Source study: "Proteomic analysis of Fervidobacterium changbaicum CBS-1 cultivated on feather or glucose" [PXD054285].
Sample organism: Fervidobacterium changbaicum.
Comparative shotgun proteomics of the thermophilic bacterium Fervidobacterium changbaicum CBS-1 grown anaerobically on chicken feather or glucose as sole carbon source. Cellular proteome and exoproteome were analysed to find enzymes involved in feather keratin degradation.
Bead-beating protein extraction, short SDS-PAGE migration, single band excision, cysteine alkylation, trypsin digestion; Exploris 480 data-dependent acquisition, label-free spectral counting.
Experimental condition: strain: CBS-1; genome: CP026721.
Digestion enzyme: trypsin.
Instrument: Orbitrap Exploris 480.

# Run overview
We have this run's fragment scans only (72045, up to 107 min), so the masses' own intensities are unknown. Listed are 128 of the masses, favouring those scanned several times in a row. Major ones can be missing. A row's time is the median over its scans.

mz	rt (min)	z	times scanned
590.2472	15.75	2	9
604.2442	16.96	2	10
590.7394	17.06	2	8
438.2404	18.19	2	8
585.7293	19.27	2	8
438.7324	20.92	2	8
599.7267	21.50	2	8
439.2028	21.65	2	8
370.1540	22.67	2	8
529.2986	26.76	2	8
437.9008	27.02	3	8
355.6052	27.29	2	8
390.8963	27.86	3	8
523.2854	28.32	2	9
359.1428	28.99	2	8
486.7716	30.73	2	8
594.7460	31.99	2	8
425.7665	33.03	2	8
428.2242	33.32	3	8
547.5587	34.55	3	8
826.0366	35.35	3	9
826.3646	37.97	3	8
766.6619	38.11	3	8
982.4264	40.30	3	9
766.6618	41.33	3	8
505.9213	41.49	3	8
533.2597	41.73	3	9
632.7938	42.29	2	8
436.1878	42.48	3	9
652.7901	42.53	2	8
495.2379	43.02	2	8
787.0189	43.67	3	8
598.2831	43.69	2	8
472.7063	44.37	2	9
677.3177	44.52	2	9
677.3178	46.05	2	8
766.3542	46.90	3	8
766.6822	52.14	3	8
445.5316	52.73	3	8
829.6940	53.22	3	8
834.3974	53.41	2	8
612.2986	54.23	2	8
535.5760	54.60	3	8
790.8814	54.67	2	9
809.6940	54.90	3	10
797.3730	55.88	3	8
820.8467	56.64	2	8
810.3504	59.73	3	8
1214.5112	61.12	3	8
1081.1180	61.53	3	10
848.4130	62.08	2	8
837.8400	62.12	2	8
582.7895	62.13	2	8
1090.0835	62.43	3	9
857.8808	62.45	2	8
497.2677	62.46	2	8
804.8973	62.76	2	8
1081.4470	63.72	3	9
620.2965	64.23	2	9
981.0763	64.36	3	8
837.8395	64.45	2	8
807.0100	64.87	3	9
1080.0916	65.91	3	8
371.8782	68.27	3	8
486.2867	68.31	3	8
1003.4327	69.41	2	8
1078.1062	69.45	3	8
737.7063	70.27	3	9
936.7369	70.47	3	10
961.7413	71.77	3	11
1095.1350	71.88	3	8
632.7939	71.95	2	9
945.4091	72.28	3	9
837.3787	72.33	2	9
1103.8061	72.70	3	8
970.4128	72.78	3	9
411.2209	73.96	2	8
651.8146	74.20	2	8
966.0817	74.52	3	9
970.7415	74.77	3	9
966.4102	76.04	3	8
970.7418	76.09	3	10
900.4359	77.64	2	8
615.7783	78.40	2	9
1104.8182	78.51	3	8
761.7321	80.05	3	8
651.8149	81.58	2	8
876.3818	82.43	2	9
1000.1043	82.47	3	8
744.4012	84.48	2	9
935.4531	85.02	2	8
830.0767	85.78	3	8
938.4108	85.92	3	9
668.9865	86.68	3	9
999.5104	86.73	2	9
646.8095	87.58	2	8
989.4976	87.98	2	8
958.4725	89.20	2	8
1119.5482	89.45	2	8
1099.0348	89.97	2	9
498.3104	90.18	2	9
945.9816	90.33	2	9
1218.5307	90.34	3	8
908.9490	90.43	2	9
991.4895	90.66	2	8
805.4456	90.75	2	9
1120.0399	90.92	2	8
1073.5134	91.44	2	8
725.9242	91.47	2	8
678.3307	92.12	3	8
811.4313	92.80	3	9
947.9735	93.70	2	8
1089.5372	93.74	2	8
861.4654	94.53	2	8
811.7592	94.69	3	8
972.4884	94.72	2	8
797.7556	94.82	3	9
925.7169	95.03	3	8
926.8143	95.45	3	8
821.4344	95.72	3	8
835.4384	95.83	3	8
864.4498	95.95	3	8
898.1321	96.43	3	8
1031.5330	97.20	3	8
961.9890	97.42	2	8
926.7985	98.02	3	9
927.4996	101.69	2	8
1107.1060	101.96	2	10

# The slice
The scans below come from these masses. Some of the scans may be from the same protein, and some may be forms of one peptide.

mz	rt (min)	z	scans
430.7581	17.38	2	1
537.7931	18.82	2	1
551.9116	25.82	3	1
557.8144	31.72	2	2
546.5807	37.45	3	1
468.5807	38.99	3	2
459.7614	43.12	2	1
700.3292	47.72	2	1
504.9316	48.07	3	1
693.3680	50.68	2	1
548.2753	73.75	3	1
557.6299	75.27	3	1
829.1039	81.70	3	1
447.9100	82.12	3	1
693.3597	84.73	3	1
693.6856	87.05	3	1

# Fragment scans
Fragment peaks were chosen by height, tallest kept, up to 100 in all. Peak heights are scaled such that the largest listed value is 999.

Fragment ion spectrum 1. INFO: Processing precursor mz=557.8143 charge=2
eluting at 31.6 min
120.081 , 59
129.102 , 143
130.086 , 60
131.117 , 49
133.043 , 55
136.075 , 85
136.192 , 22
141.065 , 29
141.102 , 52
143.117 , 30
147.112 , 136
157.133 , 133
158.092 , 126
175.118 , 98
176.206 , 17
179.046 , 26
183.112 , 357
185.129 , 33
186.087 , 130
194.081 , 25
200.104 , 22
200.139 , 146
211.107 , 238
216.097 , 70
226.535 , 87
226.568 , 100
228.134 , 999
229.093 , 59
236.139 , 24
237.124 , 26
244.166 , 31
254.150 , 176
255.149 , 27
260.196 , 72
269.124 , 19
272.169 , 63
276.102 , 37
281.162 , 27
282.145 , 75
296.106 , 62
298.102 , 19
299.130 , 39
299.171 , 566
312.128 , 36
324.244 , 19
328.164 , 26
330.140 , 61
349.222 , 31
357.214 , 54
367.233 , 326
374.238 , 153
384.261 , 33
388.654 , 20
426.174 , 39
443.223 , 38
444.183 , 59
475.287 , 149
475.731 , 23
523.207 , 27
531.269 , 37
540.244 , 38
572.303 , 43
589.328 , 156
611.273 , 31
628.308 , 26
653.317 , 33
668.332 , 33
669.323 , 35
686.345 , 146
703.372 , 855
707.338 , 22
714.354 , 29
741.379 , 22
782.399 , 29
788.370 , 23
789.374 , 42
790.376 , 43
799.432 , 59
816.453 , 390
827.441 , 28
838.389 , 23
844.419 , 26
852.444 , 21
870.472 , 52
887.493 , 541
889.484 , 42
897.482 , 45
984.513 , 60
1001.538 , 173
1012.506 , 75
Identified fragments: 147.112 (y1 +K), 260.196 (y2 +L), 374.238 (y3 +N), 475.287 (y4 +T), 589.328 (y5 +N), 703.372 (y6 +N), 816.453 (y7 +I), 887.493 (y8 +A), 1001.538 (y9 +N), 228.134 (b2 +LN), 299.171 (b3 +A), 129.102 (y1-H2O), 130.086 (y1-NH3), 357.214 (y3-NH3), 572.303 (y5-NH3), 686.345 (y6-NH3), 799.432 (y7-NH3), 870.472 (y8-NH3), 984.513 (y9-NH3), 211.107 (b2-NH3), 281.162 (b3-H2O), 282.145 (b3-NH3), 200.139 (a2), 157.133 (int(AI-CO)), 158.092 (int(NA-CO)), 185.129 (int(AI)), 186.087 (int(NA)), 216.097 (int(NT)), 229.093 (int(NN)), 312.128 (int(NNT-H2O)), 330.140 (int(NNT)), 443.223 (int(INNT)), 444.183 (int(NNTN))
Proposed peptide: LNAINNTNLK - almost certain, 99%
Source protein: Transketolase (CBS1_07350, A0AAE5XBJ7)

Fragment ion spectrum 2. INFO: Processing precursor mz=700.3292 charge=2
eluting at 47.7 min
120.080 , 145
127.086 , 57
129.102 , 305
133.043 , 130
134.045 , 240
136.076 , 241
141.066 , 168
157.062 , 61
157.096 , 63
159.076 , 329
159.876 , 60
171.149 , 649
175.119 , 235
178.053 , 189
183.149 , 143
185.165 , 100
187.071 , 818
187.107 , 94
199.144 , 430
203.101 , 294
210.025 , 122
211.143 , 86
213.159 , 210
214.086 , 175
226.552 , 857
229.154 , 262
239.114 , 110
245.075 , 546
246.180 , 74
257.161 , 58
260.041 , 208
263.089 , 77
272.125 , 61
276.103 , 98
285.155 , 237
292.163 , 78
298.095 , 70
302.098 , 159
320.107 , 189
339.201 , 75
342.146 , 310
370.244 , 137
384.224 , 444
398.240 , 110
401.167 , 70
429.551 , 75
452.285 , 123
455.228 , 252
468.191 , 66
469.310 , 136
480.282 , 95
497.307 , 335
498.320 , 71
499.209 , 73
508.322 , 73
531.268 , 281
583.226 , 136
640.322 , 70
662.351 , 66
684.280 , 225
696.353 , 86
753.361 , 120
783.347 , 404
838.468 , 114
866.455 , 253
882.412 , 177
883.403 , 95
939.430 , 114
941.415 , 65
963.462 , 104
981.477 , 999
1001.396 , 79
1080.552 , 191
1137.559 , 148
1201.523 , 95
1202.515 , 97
Identified fragments: 134.045 (y1 +D), 263.089 (y2 +E), 320.107 (y3 +G), 1001.396 (y9), 1201.523 (y11 +VT), 199.144 (b2 +VV), 696.353 (b6), 753.361 (b7 +G), 866.455 (b8 +I), 981.477 (b9 +D), 1080.552 (b10 +V), 1137.559 (b11 +G), 245.075 (y2-H2O), 302.098 (y3-H2O), 401.167 (y4-H2O), 963.462 (b9-H2O), 171.149 (a2), 272.125 (int(DVG)), 133.043 (immonium C(cam))
Proposed peptide: VVVTHC[+57.0215]GIDVGED - almost certain, 99%
Source protein: Transketolase (CBS1_07350, A0AAE5XBJ7)

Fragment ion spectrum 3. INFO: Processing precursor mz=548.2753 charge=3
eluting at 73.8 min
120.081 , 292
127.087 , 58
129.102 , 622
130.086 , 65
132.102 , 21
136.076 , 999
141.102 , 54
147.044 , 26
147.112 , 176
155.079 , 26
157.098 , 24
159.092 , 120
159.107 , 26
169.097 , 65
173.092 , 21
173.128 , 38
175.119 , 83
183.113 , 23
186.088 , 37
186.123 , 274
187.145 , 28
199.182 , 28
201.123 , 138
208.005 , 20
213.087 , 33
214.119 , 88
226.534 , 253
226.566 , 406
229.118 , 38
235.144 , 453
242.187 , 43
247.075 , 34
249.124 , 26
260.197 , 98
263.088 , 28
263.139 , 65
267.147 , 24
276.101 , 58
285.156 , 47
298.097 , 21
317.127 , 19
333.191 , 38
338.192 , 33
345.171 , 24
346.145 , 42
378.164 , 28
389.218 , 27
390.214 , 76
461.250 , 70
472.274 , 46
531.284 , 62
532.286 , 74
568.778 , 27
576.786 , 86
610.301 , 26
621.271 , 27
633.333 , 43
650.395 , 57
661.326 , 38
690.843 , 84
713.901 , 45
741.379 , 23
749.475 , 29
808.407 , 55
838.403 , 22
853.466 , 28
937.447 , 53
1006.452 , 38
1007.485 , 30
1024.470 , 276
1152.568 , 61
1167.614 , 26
Identified fragments: 147.112 (y1 +K), 333.191 (y2 +W), 390.214 (y3 +G), 461.250 (y4 +A), 532.286 (y5 +A), 661.326 (y6 +E), 808.407 (y7 +F), 937.447 (y8 +E), 1024.470 (y9 +S), 1152.568 (y10 +K), 576.786 (y10++), 633.333 (y11++ +I), 690.843 (y12++ +D), 263.139 (b2 +YV), 378.164 (b3 +D), 129.102 (y1-H2O), 130.086 (y1-NH3), 1006.452 (y9-H2O), 235.144 (a2), 201.123 (int(DI-CO)), 229.118 (int(DI)), 242.187 (int(IK)), 120.081 (immonium F), 136.076 (immonium Y), 159.092 (immonium W)
Proposed peptide: YVDIKSEFEAAGWK - almost certain, 99%
Source protein: Transketolase (CBS1_07350, A0AAE5XBJ7)

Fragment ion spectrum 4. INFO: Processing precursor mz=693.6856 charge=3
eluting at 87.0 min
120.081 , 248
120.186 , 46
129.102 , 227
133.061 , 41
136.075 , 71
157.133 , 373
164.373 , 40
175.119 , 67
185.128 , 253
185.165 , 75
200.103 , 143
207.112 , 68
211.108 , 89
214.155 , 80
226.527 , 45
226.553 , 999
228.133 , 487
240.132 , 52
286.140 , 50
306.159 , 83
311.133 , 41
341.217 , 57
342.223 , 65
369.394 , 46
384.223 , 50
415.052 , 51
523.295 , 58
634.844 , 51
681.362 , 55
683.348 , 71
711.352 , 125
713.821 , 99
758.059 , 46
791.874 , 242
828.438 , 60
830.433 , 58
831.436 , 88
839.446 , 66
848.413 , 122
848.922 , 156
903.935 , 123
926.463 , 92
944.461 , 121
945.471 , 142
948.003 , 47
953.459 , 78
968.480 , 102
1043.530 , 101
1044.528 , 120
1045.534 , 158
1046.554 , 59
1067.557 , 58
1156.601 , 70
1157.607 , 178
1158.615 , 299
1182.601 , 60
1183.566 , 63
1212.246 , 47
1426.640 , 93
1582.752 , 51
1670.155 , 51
Identified fragments: 175.119 (y1 +R), 306.159 (y2 +M), 711.352 (y5 +YIE), 839.446 (y6 +K), 968.480 (y7 +E), 1067.557 (y8 +V), 1182.601 (y9 +D), 1426.640 (y11 +EN[+0.9840]), 713.821 (y11++), 1582.752 (y13 +GV), 791.874 (y13++), 848.413 (y14++ +L), 185.128 (b2 +AL), 384.223 (b4 +AQ), 903.935 (y15-NH3++), 944.461 (b17-NH3++), 157.133 (a2), 286.140 (int(GVE)), 136.075 (immonium Y), 848.922 (y14++ isotope)
Proposed peptide: ALAQLGVEN[+0.9840]DVEKYIEMR - highly likely, 85%; or something else - less likely, 15%
Source protein: Transketolase (CBS1_07350, A0AAE5XBJ7)

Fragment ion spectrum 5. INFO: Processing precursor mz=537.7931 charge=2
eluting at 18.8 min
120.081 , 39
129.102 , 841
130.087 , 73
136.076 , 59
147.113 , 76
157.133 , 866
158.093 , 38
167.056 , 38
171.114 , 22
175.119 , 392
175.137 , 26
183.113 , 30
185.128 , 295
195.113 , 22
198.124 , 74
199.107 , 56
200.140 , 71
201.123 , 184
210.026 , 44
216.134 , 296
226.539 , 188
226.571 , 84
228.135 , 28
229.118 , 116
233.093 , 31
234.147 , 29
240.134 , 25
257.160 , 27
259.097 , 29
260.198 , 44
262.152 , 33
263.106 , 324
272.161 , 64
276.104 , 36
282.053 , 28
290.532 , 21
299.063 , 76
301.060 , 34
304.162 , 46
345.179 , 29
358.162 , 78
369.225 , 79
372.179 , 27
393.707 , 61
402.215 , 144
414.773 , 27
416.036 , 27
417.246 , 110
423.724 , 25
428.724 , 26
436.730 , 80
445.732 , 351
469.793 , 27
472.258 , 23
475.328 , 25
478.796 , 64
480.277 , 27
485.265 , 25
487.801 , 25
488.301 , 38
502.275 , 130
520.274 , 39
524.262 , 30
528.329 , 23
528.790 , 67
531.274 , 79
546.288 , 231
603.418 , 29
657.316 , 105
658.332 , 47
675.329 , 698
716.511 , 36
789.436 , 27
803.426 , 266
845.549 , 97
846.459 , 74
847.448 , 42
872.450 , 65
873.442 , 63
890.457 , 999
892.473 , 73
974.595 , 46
Identified fragments: 175.119 (y1 +R), 304.162 (y2 +E), 417.246 (y3 +L), 546.288 (y4 +E), 675.329 (y5 +E), 803.426 (y6 +K), 402.215 (y6++), 890.457 (y7 +S), 445.732 (y7++), 502.275 (y8++ +L), 185.128 (b2 +AL), 272.161 (b3 +S), 158.093 (y1-NH3), 657.316 (y5-H2O), 393.707 (y6-NH3++), 872.450 (y7-H2O), 436.730 (y7-H2O++), 157.133 (a2), 528.790 (parent-H2O++), 183.113 (int(LS-H2O)), 198.124 (int(SK-H2O)), 201.123 (int(LS)), 216.134 (int(SK)), 345.179 (int(SKE)), 372.179 (int(EEL))
Proposed peptide: ALSKEELER - almost certain, 99%
Source protein: Transketolase (CBS1_07350, A0AAE5XBJ7)

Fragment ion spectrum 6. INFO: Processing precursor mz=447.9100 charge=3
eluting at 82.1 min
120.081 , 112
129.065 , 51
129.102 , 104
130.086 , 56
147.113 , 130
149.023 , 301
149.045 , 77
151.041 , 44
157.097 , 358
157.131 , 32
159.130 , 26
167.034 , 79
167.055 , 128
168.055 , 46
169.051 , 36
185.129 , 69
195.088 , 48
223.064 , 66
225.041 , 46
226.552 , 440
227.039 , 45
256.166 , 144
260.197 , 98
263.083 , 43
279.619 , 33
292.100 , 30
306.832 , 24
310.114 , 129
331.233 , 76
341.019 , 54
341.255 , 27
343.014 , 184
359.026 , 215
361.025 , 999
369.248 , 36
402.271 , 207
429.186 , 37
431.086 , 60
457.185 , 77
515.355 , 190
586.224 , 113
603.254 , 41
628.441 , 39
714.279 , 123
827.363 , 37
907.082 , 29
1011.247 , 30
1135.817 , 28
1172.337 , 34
Identified fragments: 147.113 (y1 +K), 260.197 (y2 +L), 331.233 (y3 +A), 402.271 (y4 +A), 515.355 (y5 +L), 628.441 (y6 +I), 195.088 (b2 +GH), 310.114 (b3 +D), 457.185 (b4 +F), 586.224 (b5 +E), 714.279 (b6 +Q), 827.363 (b7 +I), 129.102 (y1-H2O), 130.086 (y1-NH3), 292.100 (b3-H2O), 429.186 (a4), 256.166 (int(LAA)), 369.248 (int(ILAA)), 120.081 (immonium F)
Proposed peptide: GHDFEQILAALK - almost certain, 99%
Source protein: Transketolase (CBS1_07350, A0AAE5XBJ7)

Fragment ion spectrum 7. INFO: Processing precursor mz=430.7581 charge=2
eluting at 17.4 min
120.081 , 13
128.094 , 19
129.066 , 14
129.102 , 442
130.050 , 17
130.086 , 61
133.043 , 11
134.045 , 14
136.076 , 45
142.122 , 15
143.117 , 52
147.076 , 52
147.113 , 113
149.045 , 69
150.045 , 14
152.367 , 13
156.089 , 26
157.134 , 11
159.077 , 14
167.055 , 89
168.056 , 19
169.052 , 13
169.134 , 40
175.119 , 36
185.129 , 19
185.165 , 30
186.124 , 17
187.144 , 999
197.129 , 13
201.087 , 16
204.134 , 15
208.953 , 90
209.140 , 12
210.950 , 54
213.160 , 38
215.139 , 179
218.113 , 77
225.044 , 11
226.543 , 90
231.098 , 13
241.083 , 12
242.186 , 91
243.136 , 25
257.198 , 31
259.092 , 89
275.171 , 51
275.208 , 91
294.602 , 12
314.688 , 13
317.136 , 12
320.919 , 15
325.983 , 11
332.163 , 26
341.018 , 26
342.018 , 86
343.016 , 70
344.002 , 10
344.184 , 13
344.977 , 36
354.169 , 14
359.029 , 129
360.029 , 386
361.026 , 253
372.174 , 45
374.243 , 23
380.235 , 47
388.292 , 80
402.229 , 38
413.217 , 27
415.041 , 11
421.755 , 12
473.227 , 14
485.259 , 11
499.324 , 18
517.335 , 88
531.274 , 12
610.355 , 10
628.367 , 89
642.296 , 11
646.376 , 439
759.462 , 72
Identified fragments: 147.113 (y1 +K), 275.208 (y2 +K), 388.292 (y3 +L), 517.335 (y4 +E), 646.376 (y5 +E), 759.462 (y6 +L), 380.235 (y6++), 215.139 (b2 +TL), 344.184 (b3 +E), 473.227 (b4 +E), 129.102 (y1-H2O), 130.086 (y1-NH3), 257.198 (y2-H2O), 499.324 (y4-H2O), 628.367 (y5-H2O), 314.688 (y5-H2O++), 197.129 (b2-H2O), 187.144 (a2), 421.755 (parent-H2O++), 231.098 (int(EE-CO)), 241.083 (int(EE-H2O)), 242.186 (int(LK)), 243.136 (int(LE)), 259.092 (int(EE)), 485.259 (int(LEEL))
Proposed peptide: TLEELKK - almost certain, 99%
Source protein: Transketolase (CBS1_07350, A0AAE5XBJ7)

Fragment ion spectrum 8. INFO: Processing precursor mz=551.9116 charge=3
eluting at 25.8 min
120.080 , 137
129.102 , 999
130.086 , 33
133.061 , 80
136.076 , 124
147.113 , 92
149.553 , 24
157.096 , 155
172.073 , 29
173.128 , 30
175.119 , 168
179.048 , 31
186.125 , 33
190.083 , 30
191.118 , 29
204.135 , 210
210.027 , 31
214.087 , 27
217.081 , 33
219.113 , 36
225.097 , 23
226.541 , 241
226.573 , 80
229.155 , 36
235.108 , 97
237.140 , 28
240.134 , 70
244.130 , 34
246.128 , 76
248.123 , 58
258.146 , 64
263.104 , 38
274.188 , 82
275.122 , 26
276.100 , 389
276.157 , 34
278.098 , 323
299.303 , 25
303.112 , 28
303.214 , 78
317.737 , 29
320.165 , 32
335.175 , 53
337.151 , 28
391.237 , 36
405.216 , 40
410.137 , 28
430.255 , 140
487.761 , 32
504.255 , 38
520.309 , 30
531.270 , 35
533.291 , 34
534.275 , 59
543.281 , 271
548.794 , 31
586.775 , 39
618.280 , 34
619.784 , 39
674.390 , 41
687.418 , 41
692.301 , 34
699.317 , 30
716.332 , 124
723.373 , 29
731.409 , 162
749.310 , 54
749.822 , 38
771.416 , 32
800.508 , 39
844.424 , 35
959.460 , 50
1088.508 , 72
Identified fragments: 147.113 (y1 +K), 204.135 (y2 +G), 504.255 (y4 +YH), 716.332 (y6 +PD), 844.424 (y7 +K), 959.460 (y8 +D), 1088.508 (y9 +E), 618.280 (y10++ +M[+15.9949]), 749.310 (y12++ +DF), 157.096 (b2 +GV), 130.086 (y1-NH3), 186.125 (y2-H2O), 699.317 (y6-NH3), 129.102 (a2), 244.130 (a3), 410.137 (int(DFM[+15.9949])), 120.080 (immonium F), 136.076 (immonium Y)
Proposed peptide: GVDFM[+15.9949]EDKPDYHGK - almost certain, 99%
Source protein: Transketolase (CBS1_07350, A0AAE5XBJ7)

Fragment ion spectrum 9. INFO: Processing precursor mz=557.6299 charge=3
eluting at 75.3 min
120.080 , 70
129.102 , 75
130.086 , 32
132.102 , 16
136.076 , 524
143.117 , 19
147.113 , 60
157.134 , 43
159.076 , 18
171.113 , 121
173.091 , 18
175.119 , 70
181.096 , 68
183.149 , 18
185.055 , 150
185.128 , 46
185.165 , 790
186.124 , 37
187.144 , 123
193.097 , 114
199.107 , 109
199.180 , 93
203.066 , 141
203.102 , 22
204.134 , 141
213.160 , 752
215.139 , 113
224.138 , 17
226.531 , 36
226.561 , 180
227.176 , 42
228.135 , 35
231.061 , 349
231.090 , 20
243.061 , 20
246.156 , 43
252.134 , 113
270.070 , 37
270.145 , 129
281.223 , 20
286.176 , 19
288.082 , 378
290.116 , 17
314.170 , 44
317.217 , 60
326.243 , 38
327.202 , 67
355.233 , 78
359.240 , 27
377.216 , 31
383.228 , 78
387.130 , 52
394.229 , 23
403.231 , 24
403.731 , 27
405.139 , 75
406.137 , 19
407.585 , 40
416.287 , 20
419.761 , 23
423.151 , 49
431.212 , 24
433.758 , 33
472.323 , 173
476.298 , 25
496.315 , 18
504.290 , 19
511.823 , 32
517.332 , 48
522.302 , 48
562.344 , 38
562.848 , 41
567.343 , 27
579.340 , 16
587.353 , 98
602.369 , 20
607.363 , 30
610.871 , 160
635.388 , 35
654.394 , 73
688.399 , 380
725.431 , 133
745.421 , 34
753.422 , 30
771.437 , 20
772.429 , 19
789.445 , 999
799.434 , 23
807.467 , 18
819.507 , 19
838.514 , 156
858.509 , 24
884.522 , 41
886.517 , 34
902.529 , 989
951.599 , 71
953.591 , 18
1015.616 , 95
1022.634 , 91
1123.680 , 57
Identified fragments: 147.113 (y1 +K), 204.134 (y2 +G), 317.217 (y3 +I), 416.287 (y4 +V), 517.332 (y5 +T), 654.394 (y6 +H), 725.431 (y7 +A), 838.514 (y8 +I), 419.761 (y8++), 951.599 (y9 +I), 476.298 (y9++), 1022.634 (y10 +A), 511.823 (y10++), 1123.680 (y11 +T), 562.344 (y11++), 610.871 (y12++ +P), 231.061 (b2 +DD), 288.082 (b3 +G), 129.102 (y1-H2O), 130.086 (y1-NH3), 186.124 (y2-H2O), 270.070 (b3-H2O), 203.066 (a2), 252.134 (int(PTA-H2O)), 270.145 (int(PTA)), 286.176 (int(TAI)), 383.228 (int(PTAI)), 496.315 (int(PTAII)), 136.076 (immonium Y), 562.848 (y11++ isotope)
Proposed peptide: DDGYPTAIIAHTVIGK - almost certain, 99%
Source protein: Transketolase (CBS1_07350, A0AAE5XBJ7)

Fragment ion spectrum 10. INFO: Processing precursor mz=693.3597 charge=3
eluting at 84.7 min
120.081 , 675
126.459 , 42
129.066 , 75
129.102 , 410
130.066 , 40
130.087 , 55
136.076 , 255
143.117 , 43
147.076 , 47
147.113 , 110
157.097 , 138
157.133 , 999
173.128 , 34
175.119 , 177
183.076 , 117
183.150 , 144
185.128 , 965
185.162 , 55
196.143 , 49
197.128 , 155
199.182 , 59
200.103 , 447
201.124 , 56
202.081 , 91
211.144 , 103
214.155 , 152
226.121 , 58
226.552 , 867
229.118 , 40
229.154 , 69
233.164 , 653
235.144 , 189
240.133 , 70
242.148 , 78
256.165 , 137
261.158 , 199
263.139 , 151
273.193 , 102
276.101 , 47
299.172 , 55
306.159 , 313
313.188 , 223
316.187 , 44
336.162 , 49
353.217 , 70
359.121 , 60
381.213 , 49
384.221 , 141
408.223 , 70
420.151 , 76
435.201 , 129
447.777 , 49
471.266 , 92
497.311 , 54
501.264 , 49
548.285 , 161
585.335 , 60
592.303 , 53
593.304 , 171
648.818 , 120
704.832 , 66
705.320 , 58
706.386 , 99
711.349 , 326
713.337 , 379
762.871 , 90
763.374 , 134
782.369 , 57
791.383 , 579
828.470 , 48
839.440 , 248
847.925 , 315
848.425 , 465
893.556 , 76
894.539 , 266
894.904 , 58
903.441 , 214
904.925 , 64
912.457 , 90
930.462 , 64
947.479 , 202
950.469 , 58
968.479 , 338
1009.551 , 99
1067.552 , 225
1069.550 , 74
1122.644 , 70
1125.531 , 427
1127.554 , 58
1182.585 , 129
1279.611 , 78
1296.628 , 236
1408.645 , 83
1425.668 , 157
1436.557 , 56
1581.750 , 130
Relative to scan 4, the neutral mass is about 0.98 Da lighter. Recurring here: scan 4's b4, y1, y2, y5, y6, y7, y8 and y9. Moved by the same mass, divided by the ion's charge: scan 4's y11 to 1425.668, y11++ to 713.337, y13 to 1581.750, y13++ to 791.383, y14++ to 847.925.
Identified fragments: 175.119 (y1 +R), 306.159 (y2 +M), 435.201 (y3 +E), 548.285 (y4 +I), 711.349 (y5 +Y), 839.440 (y6 +K), 968.479 (y7 +E), 1067.552 (y8 +V), 1182.585 (y9 +D), 1296.628 (y10 +N), 648.818 (y10++), 1425.668 (y11 +E), 713.337 (y11++), 762.871 (y12++ +V), 1581.750 (y13 +G), 791.383 (y13++), 847.925 (y14++ +L), 947.479 (y16++ +AQ), 185.128 (b2 +AL), 256.165 (b3 +A), 384.221 (b4 +Q), 497.311 (b5 +L), 950.469 (y7-H2O), 1279.611 (y10-NH3), 1408.645 (y11-NH3), 704.832 (y11-NH3++), 782.369 (y13-H2O++), 903.441 (y15-NH3++), 157.133 (a2), 129.102 (int(GV-CO)), 157.097 (int(GV)), 200.103 (int(AQ)), 201.124 (int(VE-CO)), 214.155 (int(QL-CO)), 229.118 (int(VE)), 242.148 (int(QL)), 299.172 (int(QLG)), 313.188 (int(LAQ)), 359.121 (int(END)), 136.076 (immonium Y), 763.374 (y12++ isotope), 848.425 (y14++ isotope)
Proposed peptide: ALAQLGVENDVEKYIEMR - almost certain, 99%
Source protein: Transketolase (CBS1_07350, A0AAE5XBJ7)

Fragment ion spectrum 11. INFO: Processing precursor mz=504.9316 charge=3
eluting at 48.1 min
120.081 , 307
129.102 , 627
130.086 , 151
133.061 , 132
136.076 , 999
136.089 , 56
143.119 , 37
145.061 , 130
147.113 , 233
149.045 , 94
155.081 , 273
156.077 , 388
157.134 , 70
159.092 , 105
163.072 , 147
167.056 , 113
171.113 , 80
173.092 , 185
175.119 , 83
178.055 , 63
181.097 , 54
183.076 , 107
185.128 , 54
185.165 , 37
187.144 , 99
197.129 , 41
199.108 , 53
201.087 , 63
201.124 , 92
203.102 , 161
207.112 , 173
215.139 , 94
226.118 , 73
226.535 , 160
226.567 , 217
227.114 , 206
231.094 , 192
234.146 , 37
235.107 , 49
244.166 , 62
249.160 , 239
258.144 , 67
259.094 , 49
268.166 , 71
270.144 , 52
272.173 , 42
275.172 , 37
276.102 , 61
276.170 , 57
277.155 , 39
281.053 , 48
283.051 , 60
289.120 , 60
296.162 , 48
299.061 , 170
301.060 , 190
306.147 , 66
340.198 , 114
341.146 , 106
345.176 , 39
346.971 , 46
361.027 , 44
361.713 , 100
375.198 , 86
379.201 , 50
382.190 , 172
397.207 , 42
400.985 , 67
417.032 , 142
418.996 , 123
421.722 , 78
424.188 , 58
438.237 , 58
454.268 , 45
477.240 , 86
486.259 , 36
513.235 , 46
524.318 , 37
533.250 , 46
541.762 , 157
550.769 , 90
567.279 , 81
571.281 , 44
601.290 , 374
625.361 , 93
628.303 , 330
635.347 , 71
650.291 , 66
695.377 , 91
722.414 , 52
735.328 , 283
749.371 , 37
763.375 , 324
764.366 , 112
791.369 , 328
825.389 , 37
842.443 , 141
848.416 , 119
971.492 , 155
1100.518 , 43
Identified fragments: 156.077 (y1 +H), 227.114 (y2 +A), 340.198 (y3 +I), 524.318 (y5 +AI), 625.361 (y6 +T), 722.414 (y7 +P), 361.713 (y7++), 185.128 (b2 +IA), 571.281 (b5 +RDD), 628.303 (b6 +G), 791.369 (b7 +Y), 306.147 (b6-NH3++), 157.134 (a2), 763.375 (a7), 270.144 (int(PTA)), 136.076 (immonium Y)
Proposed peptide: IARDDGYPTAIIAH - almost certain, 99%
Source protein: Transketolase (CBS1_07350, A0AAE5XBJ7)

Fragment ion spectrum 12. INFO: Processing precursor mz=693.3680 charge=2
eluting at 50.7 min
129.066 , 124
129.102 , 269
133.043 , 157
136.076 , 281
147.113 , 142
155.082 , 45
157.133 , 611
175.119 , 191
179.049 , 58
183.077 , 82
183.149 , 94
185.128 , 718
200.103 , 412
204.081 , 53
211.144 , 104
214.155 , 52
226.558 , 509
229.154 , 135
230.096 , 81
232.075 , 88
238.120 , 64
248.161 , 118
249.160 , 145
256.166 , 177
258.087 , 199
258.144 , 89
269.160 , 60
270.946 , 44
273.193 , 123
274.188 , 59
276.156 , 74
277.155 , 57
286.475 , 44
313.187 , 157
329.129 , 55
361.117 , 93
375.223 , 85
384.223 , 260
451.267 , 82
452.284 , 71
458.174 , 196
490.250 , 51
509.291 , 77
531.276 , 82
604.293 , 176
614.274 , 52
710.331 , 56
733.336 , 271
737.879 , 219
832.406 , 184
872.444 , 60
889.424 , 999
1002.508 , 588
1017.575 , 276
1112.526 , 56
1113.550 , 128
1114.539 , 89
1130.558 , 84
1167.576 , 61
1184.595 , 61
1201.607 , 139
Relative to scan 10, this peptide measures about 692.34 Da lighter. Shared peaks include scan 10's b2, b3 and b4. Shifted by that mass: scan 10's y8 to 375.223 (y3 here), y9 to 490.250 (y4 here), y10 to 604.293 (y5 here), y11 to 733.336 (y6 here), y13 to 889.424 (y8 here).
Identified fragments: 147.113 (y1 +K), 276.156 (y2 +E), 375.223 (y3 +V), 490.250 (y4 +D), 604.293 (y5 +N), 733.336 (y6 +E), 832.406 (y7 +V), 889.424 (y8 +G), 1002.508 (y9 +L), 1130.558 (y10 +Q), 1201.607 (y11 +A), 185.128 (b2 +AL), 256.166 (b3 +A), 384.223 (b4 +Q), 129.102 (y1-H2O), 258.144 (y2-H2O), 1113.550 (y10-NH3), 157.133 (a2), 200.103 (int(AQ)), 313.187 (int(LAQ))
Proposed peptide: ALAQLGVENDVEK - almost certain, 99%
Source protein: Transketolase (CBS1_07350, A0AAE5XBJ7)

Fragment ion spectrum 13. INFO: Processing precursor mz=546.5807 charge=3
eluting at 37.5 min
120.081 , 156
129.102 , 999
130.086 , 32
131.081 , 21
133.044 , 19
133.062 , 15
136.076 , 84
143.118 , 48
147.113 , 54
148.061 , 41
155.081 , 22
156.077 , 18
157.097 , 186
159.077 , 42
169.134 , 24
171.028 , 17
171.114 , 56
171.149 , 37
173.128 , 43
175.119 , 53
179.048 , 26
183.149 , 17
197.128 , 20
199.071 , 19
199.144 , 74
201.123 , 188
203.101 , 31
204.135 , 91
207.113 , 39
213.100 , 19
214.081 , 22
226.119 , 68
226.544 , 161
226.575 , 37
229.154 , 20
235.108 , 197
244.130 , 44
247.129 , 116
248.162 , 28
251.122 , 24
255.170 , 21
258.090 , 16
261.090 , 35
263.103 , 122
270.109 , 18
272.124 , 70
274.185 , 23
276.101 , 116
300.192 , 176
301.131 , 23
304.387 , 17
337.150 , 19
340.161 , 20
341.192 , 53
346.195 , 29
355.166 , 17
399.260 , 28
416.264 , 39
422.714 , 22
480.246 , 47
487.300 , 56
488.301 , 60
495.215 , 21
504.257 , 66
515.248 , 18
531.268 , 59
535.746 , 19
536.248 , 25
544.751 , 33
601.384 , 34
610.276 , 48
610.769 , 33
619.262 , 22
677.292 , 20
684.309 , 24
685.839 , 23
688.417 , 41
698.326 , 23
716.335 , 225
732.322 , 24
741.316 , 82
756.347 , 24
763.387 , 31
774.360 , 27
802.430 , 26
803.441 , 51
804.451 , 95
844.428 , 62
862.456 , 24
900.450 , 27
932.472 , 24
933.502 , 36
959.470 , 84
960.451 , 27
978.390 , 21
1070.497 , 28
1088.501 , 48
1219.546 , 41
Against scan 8, this peptide measures about 15.99 Da lighter. Recurring here: that scan's b2, y1, y2, y4, y6, y7, y8 and y9. Moved by the same mass, divided by the ion's charge: scan 8's y10++ to 610.276, y12++ to 741.316.
Identified fragments: 147.113 (y1 +K), 204.135 (y2 +G), 341.192 (y3 +H), 504.257 (y4 +Y), 716.335 (y6 +PD), 844.428 (y7 +K), 422.714 (y7++), 959.470 (y8 +D), 1088.501 (y9 +E), 544.751 (y9++), 1219.546 (y10 +M), 610.276 (y10++), 741.316 (y12++ +DF), 157.097 (b2 +GV), 272.124 (b3 +D), 130.086 (y1-NH3), 698.326 (y6-H2O), 1070.497 (y9-H2O), 535.746 (y9-H2O++), 536.248 (y9-NH3++), 732.322 (y12-H2O++), 129.102 (a2), 244.130 (a3), 235.108 (int(DF-CO)), 261.090 (int(ME)), 263.103 (int(DF)), 301.131 (int(YH)), 120.081 (immonium F), 136.076 (immonium Y)
Proposed peptide: GVDFMEDKPDYHGK - almost certain, 99%
Source protein: Transketolase (CBS1_07350, A0AAE5XBJ7)

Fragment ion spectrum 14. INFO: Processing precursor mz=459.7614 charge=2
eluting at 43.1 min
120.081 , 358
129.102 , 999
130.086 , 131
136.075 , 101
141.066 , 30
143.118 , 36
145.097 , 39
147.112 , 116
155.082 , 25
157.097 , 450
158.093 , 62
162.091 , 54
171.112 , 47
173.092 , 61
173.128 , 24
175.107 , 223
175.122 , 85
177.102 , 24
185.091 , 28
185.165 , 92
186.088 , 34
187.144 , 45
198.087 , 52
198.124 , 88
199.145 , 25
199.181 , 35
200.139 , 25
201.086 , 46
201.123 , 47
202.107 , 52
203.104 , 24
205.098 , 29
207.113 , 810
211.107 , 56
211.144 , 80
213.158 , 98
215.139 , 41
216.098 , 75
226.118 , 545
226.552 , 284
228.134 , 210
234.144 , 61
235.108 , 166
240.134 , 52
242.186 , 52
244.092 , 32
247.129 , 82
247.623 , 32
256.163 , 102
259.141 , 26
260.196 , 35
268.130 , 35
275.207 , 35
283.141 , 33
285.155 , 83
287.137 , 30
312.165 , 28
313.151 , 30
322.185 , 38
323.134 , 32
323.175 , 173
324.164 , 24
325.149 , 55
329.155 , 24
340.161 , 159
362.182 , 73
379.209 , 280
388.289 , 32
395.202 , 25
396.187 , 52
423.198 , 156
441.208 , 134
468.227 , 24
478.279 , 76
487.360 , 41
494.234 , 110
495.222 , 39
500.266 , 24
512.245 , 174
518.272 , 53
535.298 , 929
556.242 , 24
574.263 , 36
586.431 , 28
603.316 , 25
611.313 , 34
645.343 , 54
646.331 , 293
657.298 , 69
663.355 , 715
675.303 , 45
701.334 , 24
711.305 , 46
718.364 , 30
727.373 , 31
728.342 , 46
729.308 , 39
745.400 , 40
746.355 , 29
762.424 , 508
Identified fragments: 322.185 (y2 +FR), 379.209 (y3 +G), 478.279 (y4 +V), 535.298 (y5 +G), 663.355 (y6 +Q), 762.424 (y7 +V), 157.097 (b2 +GV), 256.163 (b3 +V), 158.093 (y1-NH3), 362.182 (y3-NH3), 518.272 (y5-NH3), 646.331 (y6-NH3), 745.400 (y7-NH3), 727.373 (b8-NH3), 129.102 (a2), 177.102 (int(GF-CO)), 186.088 (int(QG)), 199.145 (int(VV)), 200.139 (int(VQ-CO)), 205.098 (int(GF)), 228.134 (int(VQ)), 285.155 (int(VQG)), 120.081 (immonium F)
Proposed peptide: GVVQGVGFR - almost certain, 99%
Source protein: Acylphosphatase (CBS1_05800, A0AAE6CDV9)

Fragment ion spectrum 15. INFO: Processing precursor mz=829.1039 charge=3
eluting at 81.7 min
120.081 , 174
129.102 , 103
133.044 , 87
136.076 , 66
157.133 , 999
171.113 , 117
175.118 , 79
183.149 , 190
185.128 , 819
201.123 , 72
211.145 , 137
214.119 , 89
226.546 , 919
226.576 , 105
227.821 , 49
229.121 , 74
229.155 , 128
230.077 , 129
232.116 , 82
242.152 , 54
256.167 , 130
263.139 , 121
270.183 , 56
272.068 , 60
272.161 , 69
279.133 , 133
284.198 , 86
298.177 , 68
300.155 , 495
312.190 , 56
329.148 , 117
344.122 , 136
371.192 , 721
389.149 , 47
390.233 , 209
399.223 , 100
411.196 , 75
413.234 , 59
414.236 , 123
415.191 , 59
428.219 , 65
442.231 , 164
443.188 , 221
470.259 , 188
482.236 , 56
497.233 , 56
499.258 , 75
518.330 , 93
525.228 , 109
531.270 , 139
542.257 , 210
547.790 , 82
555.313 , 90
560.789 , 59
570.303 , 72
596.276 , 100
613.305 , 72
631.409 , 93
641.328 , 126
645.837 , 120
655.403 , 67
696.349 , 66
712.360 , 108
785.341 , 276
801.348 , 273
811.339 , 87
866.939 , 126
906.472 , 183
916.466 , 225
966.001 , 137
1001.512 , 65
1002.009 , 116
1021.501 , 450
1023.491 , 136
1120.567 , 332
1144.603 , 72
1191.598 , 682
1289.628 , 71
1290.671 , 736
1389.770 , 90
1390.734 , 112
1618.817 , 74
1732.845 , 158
Identified fragments: 390.233 (y4), 518.330 (y5 +K), 631.409 (y6 +L), 906.472 (y8 +C[+57.0215]D), 1021.501 (y9 +D), 1120.567 (y10 +V), 560.789 (y10++), 1191.598 (y11 +A), 1290.671 (y12 +V), 645.837 (y12++), 1618.817 (y15 +DNV), 1732.845 (y16 +N), 866.939 (y16++), 916.466 (y17++ +V), 966.001 (y18++ +V), 1001.512 (y19++ +A), 185.128 (b2 +AI), 256.167 (b3 +A), 371.192 (b4 +D), 555.313 (b6 +LA), 129.102 (y1-H2O), 229.155 (y2-NH3), 157.133 (a2), 171.113 (int(AV)), 214.119 (int(VN)), 230.077 (int(ND)), 270.183 (int(AVV)), 284.198 (int(LAV)), 300.155 (int(IAD)), 329.148 (int(VND)), 344.122 (int(NDN)), 389.149 (int(C[+57.0215]DL)), 399.223 (int(DLAV)), 414.236 (int(DLKG)), 443.188 (int(VNDN)), 133.044 (immonium C(cam)), 1002.009 (y19++ isotope)
Proposed peptide: AIADLAVVNDNVVAVDC[+57.0215]DLKGSVK - almost certain, 99%
Source protein: Transketolase (CBS1_07350, A0AAE5XBJ7)

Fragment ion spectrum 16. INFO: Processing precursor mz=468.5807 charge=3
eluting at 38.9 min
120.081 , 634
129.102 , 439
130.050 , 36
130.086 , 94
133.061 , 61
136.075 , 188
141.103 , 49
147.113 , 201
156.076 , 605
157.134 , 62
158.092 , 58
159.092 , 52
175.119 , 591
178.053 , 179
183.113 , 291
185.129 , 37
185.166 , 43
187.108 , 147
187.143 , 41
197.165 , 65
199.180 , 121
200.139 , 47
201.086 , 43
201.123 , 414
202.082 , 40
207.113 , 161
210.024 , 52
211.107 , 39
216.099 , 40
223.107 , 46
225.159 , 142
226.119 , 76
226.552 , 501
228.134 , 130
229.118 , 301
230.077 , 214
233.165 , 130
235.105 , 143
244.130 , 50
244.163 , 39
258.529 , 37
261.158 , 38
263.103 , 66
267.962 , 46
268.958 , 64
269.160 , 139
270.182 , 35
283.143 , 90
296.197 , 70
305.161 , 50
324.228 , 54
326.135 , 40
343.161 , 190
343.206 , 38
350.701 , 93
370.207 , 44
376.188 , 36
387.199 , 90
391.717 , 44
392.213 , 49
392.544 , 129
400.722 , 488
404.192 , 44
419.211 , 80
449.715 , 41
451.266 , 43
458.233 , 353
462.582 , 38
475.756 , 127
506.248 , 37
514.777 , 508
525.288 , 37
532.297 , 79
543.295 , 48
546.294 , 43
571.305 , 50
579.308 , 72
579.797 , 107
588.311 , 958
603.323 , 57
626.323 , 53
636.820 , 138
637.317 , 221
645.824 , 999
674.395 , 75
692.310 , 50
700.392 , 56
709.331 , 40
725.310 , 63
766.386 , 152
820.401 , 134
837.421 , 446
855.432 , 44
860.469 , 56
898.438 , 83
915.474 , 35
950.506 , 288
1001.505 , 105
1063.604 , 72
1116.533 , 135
Identified fragments: 175.119 (y1 +R), 387.199 (y3 +PD), 543.295 (y4 +R), 400.722 (y6++ +KE), 915.474 (y7 +D), 458.233 (y7++), 514.777 (y8++ +L), 588.311 (y9++ +F), 392.544 (y9+++), 645.824 (y10++ +D), 229.118 (b2 +LD), 376.188 (b3 +F), 158.092 (y1-NH3), 525.288 (y4-H2O), 391.717 (y6-H2O++), 392.213 (y6-NH3++), 898.438 (y7-NH3), 579.308 (y9-H2O++), 579.797 (y9-NH3++), 636.820 (y10-H2O++), 637.317 (y10-NH3++), 211.107 (b2-H2O), 201.123 (a2), 462.582 (parent-H2O+++), 233.165 (int(FL-CO)), 235.105 (int(DF-CO)), 244.130 (int(DK)), 261.158 (int(FL)), 263.103 (int(DF)), 120.081 (immonium F)
Proposed peptide: LDFLDKERPDR - almost certain, 99%
Source protein: Transketolase (CBS1_07350, A0AAE5XBJ7)

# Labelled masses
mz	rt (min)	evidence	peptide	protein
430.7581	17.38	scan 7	TLEELKK	Transketolase (A0AAE5XBJ7)
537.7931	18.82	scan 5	ALSKEELER	Transketolase (A0AAE5XBJ7)
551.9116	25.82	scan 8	GVDFM[+15.9949]EDKPDYHGK	Transketolase (A0AAE5XBJ7)
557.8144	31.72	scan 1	LNAINNTNLK	Transketolase (A0AAE5XBJ7)
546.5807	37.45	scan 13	GVDFMEDKPDYHGK	Transketolase (A0AAE5XBJ7)
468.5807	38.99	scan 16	LDFLDKERPDR	Transketolase (A0AAE5XBJ7)
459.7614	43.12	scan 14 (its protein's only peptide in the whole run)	GVVQGVGFR	Acylphosphatase (A0AAE6CDV9) (rests on one peptide)
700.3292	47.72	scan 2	VVVTHC[+57.0215]GIDVGED	Transketolase (A0AAE5XBJ7)
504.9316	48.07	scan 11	IARDDGYPTAIIAH	Transketolase (A0AAE5XBJ7)
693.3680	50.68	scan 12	ALAQLGVENDVEK	Transketolase (A0AAE5XBJ7)
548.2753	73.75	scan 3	YVDIKSEFEAAGWK	Transketolase (A0AAE5XBJ7)
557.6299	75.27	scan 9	DDGYPTAIIAHTVIGK	Transketolase (A0AAE5XBJ7)
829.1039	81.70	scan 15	AIADLAVVNDNVVAVDC[+57.0215]DLKGSVK	Transketolase (A0AAE5XBJ7)
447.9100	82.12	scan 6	GHDFEQILAALK	Transketolase (A0AAE5XBJ7)
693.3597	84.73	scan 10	ALAQLGVENDVEKYIEMR	Transketolase (A0AAE5XBJ7)
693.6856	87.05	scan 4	ALAQLGVEN[+0.9840]DVEKYIEMR	Transketolase (A0AAE5XBJ7)

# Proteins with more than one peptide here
- Scans 1, 2, 3, 4, 5, 6, 7, 8, 9, 10, 11, 12, 13, 15 and 16: 13 peptides of Transketolase (CBS1_07350, A0AAE5XBJ7). These scans cover residues 4-10, 190-203, 209-280, 320-354 and 398-420 of its 621 residues.